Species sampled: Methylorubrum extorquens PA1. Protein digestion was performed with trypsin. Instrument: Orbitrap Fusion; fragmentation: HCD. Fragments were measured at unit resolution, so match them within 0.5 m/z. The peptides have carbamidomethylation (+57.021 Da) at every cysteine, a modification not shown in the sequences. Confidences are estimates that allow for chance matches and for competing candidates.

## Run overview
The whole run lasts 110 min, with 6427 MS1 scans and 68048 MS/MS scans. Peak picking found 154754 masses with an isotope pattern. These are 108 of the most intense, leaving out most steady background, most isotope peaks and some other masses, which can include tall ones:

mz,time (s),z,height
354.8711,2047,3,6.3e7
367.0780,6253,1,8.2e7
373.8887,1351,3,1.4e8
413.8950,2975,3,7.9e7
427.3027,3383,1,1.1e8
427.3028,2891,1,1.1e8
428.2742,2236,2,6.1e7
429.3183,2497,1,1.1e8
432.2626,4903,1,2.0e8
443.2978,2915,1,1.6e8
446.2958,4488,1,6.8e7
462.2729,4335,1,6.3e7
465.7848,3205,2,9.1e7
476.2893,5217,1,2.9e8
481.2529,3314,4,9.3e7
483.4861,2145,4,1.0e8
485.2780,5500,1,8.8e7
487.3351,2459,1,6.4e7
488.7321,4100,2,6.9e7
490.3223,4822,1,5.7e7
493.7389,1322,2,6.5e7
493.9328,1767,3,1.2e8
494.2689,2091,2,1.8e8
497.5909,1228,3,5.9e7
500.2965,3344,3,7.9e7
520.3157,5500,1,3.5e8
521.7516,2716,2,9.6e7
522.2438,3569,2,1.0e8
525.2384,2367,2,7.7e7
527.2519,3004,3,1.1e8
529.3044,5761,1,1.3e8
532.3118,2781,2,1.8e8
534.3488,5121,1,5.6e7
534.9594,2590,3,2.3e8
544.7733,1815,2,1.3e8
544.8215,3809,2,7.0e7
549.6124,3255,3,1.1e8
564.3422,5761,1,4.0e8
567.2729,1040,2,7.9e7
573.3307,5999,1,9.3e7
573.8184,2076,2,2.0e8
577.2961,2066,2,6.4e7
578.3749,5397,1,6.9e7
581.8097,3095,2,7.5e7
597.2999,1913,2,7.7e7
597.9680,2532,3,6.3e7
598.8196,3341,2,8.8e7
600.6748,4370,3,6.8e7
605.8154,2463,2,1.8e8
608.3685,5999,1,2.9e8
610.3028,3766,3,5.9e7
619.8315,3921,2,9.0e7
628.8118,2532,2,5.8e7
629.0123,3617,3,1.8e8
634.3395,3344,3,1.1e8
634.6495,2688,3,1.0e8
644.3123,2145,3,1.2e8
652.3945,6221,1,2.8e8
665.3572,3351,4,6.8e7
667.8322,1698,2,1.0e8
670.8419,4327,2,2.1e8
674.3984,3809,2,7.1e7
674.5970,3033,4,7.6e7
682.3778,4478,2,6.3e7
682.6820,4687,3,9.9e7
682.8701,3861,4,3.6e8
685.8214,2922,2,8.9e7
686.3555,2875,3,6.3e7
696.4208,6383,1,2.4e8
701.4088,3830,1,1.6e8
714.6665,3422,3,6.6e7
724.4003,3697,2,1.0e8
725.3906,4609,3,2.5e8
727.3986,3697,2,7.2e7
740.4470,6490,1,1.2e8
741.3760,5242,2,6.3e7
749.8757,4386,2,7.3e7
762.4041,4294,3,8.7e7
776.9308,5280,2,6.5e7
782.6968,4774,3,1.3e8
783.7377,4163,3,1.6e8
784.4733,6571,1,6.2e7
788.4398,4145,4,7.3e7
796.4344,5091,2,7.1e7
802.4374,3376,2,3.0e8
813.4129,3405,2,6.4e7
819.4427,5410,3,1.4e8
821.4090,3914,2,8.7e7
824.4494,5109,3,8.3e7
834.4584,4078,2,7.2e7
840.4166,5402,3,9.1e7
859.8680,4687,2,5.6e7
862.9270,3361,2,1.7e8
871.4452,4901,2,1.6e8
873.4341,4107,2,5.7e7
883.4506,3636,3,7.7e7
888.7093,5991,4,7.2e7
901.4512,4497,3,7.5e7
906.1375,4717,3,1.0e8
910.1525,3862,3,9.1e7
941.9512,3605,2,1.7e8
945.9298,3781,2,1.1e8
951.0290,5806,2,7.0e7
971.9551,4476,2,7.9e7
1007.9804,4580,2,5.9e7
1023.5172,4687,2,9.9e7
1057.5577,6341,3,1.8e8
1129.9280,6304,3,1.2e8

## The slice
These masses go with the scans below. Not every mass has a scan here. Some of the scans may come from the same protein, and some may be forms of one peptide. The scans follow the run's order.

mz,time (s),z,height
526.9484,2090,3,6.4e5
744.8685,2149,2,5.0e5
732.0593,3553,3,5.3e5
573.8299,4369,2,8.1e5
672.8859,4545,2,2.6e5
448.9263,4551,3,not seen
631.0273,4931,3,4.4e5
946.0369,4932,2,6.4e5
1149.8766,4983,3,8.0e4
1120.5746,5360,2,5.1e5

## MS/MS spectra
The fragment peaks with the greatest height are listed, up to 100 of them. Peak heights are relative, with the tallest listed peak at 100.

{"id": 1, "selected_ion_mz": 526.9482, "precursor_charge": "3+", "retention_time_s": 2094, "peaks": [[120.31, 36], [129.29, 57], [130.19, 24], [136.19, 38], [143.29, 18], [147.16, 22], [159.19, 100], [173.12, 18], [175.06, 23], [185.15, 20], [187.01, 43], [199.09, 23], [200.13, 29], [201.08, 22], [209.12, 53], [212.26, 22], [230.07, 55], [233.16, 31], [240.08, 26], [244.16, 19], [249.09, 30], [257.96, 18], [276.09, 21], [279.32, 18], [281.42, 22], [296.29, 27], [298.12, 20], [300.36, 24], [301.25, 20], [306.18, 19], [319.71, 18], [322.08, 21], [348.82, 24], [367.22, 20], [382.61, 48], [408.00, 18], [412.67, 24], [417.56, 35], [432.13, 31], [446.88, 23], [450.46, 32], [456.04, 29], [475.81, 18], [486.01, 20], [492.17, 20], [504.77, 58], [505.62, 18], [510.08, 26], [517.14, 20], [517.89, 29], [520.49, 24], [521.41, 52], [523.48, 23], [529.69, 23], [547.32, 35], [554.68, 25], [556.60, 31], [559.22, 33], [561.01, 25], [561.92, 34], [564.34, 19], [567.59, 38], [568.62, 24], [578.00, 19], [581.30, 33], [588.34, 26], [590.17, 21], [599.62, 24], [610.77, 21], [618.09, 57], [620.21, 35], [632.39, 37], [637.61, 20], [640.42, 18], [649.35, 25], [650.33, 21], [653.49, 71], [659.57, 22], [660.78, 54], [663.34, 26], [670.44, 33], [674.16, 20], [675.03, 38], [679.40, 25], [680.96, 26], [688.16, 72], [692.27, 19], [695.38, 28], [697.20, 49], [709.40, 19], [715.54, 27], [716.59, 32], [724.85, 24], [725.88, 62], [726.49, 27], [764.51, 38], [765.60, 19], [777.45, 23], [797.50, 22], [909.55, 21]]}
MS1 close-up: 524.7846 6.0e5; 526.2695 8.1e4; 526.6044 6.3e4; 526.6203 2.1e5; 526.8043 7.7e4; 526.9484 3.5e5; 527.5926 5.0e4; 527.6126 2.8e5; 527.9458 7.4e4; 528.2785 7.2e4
Marked peaks:
  175.06 y1
  547.32 y4
  725.88 y12 2+
  244.16 b2
  279.32 b5 2+
  417.56 b7 2+
  120.31 imm(F)
Best hit: KDEIAFEKAFPQR [weak, 45%]; else another sequence or form [weak, 55%]
Protein: Hopanoid biosynthesis-associated RND transporter HpnN (BK022_15480, A0A1S1P2Q0, Methylorubrum extorquens), if the peptide is right

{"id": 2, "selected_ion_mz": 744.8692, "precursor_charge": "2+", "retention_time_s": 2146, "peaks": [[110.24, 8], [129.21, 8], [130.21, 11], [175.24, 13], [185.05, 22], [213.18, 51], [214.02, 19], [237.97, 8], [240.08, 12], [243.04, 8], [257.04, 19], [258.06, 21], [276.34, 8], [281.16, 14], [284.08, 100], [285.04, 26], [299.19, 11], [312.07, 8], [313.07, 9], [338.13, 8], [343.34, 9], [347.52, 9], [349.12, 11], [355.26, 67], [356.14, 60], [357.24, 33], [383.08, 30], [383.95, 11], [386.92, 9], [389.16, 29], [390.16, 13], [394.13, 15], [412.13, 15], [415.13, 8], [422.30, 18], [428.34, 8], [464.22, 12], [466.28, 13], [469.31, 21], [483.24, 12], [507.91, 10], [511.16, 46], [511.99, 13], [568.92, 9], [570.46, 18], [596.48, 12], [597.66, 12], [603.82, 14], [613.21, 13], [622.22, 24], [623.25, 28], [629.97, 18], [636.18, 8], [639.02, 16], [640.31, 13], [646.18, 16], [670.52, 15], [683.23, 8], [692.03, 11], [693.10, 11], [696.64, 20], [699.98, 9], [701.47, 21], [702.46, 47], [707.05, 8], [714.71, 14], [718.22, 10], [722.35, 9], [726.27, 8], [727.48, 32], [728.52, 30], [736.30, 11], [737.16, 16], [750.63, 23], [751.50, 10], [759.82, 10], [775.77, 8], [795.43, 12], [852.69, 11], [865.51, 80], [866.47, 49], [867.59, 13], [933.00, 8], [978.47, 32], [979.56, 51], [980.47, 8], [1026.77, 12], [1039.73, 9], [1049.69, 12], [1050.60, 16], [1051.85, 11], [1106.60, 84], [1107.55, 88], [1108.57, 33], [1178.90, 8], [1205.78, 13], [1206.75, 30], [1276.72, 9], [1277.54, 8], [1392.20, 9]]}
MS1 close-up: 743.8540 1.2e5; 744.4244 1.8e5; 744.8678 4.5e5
Marked peaks:
  175.24 y1
  276.34 y2
  464.22 y4
  622.22 y6
  865.51 y8
  978.47 y9
  1049.69 y10
  1106.60 y11
  1205.78 y12
  1276.72 y13
  639.02 y13 2+
  213.18 b2
  284.08 b3
  383.08 b4
  511.16 b6
  422.30 b5-H2O
  185.05 a2
  355.26 a4
  412.13 a5
  483.24 a6
  511.99 b6 13C
  866.47 y8 13C
  1277.54 y13 13C
Best hit: PDAVGAIDQGTTSTR [very strong, 99%]
Protein: Glycerol kinase (glpK, A9W8T7, Methylorubrum extorquens)

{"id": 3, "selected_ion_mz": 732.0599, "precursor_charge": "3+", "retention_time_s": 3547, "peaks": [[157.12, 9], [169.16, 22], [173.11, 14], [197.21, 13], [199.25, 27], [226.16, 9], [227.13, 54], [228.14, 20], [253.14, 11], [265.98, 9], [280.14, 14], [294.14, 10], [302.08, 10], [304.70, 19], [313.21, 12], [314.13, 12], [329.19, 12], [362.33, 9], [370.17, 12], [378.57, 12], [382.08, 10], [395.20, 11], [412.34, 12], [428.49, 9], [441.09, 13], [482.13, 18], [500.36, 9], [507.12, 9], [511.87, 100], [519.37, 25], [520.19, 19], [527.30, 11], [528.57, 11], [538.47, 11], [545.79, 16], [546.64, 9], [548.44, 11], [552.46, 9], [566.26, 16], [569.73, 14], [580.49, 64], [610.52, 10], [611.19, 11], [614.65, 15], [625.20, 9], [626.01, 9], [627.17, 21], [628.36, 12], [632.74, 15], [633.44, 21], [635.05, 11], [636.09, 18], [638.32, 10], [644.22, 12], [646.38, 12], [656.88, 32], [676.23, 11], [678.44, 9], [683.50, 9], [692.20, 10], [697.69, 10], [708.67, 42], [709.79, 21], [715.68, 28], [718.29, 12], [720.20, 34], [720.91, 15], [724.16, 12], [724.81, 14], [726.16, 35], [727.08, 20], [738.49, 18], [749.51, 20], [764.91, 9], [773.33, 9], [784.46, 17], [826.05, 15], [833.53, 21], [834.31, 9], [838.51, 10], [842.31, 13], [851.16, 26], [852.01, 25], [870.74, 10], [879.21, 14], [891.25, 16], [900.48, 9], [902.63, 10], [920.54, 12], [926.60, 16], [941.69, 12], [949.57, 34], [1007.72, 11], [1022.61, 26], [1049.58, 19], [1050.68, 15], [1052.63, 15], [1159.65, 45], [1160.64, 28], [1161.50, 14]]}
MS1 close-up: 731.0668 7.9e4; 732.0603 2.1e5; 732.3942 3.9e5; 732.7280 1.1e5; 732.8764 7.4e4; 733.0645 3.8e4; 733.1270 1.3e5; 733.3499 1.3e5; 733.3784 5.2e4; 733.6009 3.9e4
Marked peaks:
  784.46 y8
  1159.65 y11
  580.49 y11 2+
  644.22 y12 2+
  708.67 y14 2+
  764.91 y15 2+
  851.16 y17 2+
  900.48 y18 2+
  656.88 y20 3+
  227.13 b2
  395.20 b4
  749.51 b15 2+
  157.12 y1-H2O
  199.25 a2
  726.16 parent-H2O 3+
  1160.64 y11 13C
Best hit: LLAPVTALGAQPYDSAGHGTVR [very strong, 99%]
Protein: Probable branched-chain-amino-acid aminotransferase (TK0001_1585, A0A2N9ALF4, Methylorubrum extorquens)

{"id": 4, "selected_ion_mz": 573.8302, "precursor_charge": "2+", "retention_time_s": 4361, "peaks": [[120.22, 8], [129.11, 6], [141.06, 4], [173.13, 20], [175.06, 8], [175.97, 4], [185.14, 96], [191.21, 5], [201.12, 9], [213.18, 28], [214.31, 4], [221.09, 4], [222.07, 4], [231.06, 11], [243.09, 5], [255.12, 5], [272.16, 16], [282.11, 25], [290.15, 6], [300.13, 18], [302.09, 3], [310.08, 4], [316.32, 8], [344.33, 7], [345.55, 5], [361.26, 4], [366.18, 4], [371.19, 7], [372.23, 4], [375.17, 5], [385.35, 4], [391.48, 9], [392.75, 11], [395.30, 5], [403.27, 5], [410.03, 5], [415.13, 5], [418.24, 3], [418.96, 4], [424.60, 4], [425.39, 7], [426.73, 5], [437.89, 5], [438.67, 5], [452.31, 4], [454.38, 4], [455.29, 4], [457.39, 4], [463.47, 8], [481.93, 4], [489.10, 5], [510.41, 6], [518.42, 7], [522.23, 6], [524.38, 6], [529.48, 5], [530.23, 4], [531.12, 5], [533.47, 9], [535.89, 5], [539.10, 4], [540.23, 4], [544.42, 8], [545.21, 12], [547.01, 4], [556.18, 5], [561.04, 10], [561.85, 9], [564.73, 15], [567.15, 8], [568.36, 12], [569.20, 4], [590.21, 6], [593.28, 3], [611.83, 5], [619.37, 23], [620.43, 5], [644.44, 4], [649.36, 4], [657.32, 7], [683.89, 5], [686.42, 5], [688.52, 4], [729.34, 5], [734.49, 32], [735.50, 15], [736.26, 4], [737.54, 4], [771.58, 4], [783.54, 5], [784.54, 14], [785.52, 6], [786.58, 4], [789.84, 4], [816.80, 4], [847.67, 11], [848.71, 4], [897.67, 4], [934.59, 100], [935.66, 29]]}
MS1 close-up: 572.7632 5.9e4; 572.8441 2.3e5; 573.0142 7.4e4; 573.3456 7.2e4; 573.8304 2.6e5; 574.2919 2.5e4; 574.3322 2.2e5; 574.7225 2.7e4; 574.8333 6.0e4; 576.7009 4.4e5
Marked peaks:
  175.06 y1
  371.19 y3
  518.42 y4
  619.37 y5
  734.49 y6
  847.67 y7
  934.59 y8
  213.18 b2
  300.13 b3
  282.11 b3-H2O
  395.30 b4-H2O
  510.41 b5-H2O
  185.14 a2
  385.35 a4
  272.16 y2 or a3
  564.73 parent-H2O 2+
  120.22 imm(F)
  620.43 y5 13C
  735.50 y6 13C
  848.71 y7 13C
  935.66 y8 13C
Best hit: VISIDTFVPR [very strong, 99%]
Protein: Hopanoid biosynthesis-associated RND transporter HpnN (BK022_15480, A0A1S1P2Q0, Methylorubrum extorquens)

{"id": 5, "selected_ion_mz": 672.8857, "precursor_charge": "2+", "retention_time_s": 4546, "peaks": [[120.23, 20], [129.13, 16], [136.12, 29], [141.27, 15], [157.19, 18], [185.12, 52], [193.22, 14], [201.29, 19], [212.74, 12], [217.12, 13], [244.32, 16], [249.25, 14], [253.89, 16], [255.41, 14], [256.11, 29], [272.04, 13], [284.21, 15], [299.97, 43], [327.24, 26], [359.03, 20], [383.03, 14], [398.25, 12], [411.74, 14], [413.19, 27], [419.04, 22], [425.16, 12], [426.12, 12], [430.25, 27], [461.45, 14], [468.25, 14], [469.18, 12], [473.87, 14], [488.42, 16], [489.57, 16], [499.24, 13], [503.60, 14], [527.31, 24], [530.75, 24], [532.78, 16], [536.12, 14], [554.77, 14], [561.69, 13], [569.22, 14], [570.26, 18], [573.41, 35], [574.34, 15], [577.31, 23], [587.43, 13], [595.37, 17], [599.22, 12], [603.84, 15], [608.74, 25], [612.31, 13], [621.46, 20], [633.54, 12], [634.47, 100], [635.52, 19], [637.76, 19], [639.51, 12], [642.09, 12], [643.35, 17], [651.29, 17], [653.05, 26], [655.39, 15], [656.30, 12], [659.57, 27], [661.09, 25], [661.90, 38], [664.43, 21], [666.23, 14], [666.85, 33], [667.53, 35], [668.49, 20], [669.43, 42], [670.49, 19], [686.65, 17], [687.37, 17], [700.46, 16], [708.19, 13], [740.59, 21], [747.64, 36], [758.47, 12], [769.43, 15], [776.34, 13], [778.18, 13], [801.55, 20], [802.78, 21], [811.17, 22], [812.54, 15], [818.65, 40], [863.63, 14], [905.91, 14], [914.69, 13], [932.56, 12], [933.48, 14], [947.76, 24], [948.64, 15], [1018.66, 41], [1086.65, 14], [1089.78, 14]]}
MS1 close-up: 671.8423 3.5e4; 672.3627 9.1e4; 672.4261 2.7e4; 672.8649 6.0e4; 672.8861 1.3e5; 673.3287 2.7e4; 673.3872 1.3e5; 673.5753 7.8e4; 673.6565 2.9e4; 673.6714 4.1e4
Marked peaks:
  430.25 y4
  577.31 y5
  634.47 y6
  747.64 y7
  818.65 y8
  947.76 y9
  1018.66 y10
  1089.78 y11
  185.12 b2
  256.11 b3
  327.24 b4
  398.25 b5
  527.31 b6
  499.24 a6
  157.19 a2 or y1-H2O
  120.23 imm(F)
  635.52 y6 13C
  948.64 y9 13C
Best hit: LAAAAEALGFAIAR [very strong, 99%]
Protein: Probable branched-chain-amino-acid aminotransferase (TK0001_1585, A0A2N9ALF4, Methylorubrum extorquens)

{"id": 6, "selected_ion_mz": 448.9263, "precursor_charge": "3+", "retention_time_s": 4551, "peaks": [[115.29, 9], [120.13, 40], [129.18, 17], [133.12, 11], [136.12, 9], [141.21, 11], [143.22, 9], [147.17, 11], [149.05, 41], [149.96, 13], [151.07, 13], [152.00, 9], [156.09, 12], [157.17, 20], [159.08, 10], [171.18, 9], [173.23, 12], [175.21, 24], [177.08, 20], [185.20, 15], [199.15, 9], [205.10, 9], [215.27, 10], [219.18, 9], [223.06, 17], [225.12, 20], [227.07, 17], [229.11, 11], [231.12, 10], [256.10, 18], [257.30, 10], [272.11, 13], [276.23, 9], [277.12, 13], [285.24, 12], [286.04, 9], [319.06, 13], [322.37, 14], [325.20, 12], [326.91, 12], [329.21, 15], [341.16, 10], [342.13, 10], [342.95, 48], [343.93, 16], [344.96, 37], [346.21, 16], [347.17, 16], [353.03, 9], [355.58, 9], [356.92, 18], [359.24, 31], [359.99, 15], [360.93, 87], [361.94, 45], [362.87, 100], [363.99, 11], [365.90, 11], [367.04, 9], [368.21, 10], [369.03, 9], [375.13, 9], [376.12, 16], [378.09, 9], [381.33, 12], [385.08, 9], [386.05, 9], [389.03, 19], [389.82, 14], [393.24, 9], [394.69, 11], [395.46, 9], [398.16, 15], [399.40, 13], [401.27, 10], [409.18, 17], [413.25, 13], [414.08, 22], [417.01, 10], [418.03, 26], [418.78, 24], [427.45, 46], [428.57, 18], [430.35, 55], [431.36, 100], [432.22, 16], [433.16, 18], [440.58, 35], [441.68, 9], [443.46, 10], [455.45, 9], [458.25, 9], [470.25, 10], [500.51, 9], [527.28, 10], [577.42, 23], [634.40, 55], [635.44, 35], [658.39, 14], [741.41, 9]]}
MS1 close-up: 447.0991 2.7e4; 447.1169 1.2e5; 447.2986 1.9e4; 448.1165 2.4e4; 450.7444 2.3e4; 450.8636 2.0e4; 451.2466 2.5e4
The same neutral mass as scan 5, at another charge and at about the same time. Recurring here: that scan's b2, b6, y4, y5 and y6.
Marked peaks:
  175.21 y1
  359.24 y3
  430.35 y4
  577.42 y5
  634.40 y6
  185.20 b2
  527.28 b6
  458.25 b10 2+
  157.17 a2 or y1-H2O
  120.13 imm(F)
Best hit: LAAAAEALGFAIAR [very strong, 99%]
Protein: Probable branched-chain-amino-acid aminotransferase (TK0001_1585, A0A2N9ALF4, Methylorubrum extorquens)

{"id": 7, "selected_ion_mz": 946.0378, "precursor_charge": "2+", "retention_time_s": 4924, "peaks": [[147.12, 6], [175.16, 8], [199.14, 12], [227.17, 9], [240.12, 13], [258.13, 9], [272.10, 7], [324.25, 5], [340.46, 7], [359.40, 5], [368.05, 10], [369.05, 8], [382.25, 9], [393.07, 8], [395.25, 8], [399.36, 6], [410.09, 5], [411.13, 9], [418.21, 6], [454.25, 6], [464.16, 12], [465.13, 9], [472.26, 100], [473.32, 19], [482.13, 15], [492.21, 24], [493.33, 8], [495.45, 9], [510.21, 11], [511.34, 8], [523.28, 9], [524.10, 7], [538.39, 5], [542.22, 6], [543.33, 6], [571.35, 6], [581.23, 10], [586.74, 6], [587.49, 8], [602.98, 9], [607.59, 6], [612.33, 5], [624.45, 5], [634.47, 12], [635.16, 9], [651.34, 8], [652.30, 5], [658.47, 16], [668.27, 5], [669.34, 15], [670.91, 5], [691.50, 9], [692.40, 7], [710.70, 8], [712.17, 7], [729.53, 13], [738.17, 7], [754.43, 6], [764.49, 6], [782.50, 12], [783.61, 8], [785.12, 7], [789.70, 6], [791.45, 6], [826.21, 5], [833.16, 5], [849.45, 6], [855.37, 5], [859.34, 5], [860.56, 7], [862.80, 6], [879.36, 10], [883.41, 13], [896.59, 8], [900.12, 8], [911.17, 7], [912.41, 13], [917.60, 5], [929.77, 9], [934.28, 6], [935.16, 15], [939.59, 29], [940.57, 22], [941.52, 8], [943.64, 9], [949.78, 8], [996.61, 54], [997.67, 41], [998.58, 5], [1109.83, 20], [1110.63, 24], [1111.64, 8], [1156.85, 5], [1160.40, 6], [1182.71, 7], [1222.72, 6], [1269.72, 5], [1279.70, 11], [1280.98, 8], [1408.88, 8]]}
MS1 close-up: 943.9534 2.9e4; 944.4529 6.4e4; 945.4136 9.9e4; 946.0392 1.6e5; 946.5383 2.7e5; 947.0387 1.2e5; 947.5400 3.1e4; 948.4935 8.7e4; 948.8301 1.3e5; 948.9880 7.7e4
Marked peaks:
  175.16 y1
  472.26 y4
  587.49 y5
  658.47 y6
  729.53 y7
  939.59 y9
  996.61 y10
  1109.83 y11
  1222.72 y12
  1279.70 y13
  833.16 y16 2+
  227.17 b2
  612.33 b5
  669.34 b6
  782.50 b7
  454.25 y4-H2O
  651.34 b6-H2O
  764.49 b7-H2O
  199.14 a2
  754.43 a7
  473.32 y4 13C
  997.67 y10 13C
Best hit: LIEQQGLLGPLAADPSLR [very strong, 99%]
Protein: Hopanoid biosynthesis-associated RND transporter HpnN (BK022_15480, A0A1S1P2Q0, Methylorubrum extorquens)

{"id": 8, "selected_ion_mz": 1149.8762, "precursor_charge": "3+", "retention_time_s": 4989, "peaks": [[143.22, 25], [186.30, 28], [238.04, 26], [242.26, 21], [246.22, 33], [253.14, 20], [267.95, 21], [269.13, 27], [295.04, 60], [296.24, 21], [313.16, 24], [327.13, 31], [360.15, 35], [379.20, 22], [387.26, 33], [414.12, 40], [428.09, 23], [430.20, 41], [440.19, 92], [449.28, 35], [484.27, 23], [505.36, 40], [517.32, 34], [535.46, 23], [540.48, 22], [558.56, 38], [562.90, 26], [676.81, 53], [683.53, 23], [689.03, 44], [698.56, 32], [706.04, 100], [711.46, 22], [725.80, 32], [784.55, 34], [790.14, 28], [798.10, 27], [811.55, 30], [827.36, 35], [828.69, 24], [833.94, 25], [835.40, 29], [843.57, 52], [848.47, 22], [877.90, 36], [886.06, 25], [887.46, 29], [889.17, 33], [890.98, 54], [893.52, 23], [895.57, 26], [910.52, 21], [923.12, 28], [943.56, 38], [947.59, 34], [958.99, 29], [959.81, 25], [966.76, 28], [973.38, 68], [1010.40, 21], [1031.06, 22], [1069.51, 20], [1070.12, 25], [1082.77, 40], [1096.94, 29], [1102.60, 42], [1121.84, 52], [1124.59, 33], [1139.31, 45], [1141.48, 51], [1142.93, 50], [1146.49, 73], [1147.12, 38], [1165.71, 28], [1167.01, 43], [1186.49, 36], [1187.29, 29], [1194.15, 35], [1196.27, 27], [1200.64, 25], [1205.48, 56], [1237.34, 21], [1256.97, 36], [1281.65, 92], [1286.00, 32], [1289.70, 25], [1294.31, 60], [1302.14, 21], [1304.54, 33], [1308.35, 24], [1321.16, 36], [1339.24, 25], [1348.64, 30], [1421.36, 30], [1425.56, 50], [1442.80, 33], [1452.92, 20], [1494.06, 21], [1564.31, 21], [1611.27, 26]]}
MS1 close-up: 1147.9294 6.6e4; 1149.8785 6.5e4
Marked peaks: none made
Best hit: no confident match

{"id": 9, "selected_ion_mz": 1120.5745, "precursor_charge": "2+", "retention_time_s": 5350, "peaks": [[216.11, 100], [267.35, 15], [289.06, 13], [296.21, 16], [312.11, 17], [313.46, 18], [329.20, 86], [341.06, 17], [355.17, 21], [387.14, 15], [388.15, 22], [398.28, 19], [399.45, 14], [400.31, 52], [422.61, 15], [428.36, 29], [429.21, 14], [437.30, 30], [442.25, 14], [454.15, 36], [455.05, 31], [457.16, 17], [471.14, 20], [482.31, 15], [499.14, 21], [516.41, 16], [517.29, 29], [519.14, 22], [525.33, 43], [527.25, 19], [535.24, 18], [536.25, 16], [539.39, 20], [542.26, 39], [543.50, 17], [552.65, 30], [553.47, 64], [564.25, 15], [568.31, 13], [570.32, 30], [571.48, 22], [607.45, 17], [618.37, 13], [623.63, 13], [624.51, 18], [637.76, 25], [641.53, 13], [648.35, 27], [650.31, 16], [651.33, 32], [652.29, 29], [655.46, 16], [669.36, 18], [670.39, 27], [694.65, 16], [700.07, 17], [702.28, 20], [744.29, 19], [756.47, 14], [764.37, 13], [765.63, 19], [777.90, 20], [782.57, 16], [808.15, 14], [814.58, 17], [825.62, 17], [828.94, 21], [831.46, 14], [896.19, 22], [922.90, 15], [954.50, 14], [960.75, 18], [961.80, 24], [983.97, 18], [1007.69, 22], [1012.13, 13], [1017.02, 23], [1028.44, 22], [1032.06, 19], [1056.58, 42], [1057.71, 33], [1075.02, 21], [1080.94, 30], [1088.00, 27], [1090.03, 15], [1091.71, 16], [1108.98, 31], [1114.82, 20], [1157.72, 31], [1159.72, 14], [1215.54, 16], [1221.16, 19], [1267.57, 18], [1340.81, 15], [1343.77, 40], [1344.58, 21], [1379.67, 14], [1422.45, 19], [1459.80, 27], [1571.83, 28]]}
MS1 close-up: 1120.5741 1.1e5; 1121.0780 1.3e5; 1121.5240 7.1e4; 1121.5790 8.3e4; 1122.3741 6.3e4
Marked peaks:
  388.15 y4
  517.29 y5
  1056.58 y10
  1157.72 y11
  1343.77 y13
  1571.83 y15
  216.11 b2
  329.20 b3
  428.36 b4
  570.32 b6
  669.36 b7
  782.57 b8
  954.50 b10
  312.11 b3-NH3
  482.31 b5-NH3
  651.33 b7-H2O
  400.31 a4
  641.53 a7
  1057.71 y10 13C
  1344.58 y13 13C
Best hit: TNLVAAVIDGETPEIAEEAAAR [very strong, 99%]
Protein: Hopanoid biosynthesis-associated RND transporter HpnN (BK022_15480, A0A1S1P2Q0, Methylorubrum extorquens)

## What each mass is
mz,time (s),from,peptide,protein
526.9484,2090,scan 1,KDEIAFEKAFPQR (only a guess),"Hopanoid biosynthesis-associated RND transporter HpnN (A0A1S1P2Q0), if the peptide is right"
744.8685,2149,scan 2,PDAVGAIDQGTTSTR,glpK
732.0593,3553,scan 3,LLAPVTALGAQPYDSAGHGTVR,Probable branched-chain-amino-acid aminotransferase (A0A2N9ALF4)
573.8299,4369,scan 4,VISIDTFVPR,Hopanoid biosynthesis-associated RND transporter HpnN (A0A1S1P2Q0)
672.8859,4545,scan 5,LAAAAEALGFAIAR,Probable branched-chain-amino-acid aminotransferase (A0A2N9ALF4)
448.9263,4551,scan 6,LAAAAEALGFAIAR,Probable branched-chain-amino-acid aminotransferase (A0A2N9ALF4)
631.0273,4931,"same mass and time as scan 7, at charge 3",LIEQQGLLGPLAADPSLR,Hopanoid biosynthesis-associated RND transporter HpnN (A0A1S1P2Q0)
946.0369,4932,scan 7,LIEQQGLLGPLAADPSLR,Hopanoid biosynthesis-associated RND transporter HpnN (A0A1S1P2Q0)
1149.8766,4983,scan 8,unknown,-
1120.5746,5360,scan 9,TNLVAAVIDGETPEIAEEAAAR,Hopanoid biosynthesis-associated RND transporter HpnN (A0A1S1P2Q0)

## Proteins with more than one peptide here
- Scans 3, 5 and 6: 2 peptides of Probable branched-chain-amino-acid aminotransferase (TK0001_1585, A0A2N9ALF4, Methylorubrum extorquens). These scans cover residues 50-63 and 241-262 of its 285 residues.
- Scans 4, 7 and 9: 3 peptides of Hopanoid biosynthesis-associated RND transporter HpnN (BK022_15480, A0A1S1P2Q0, Methylorubrum extorquens). These scans cover residues 66-87, 131-148 and 529-538 of its 882 residues. Scan 1 may belong here too.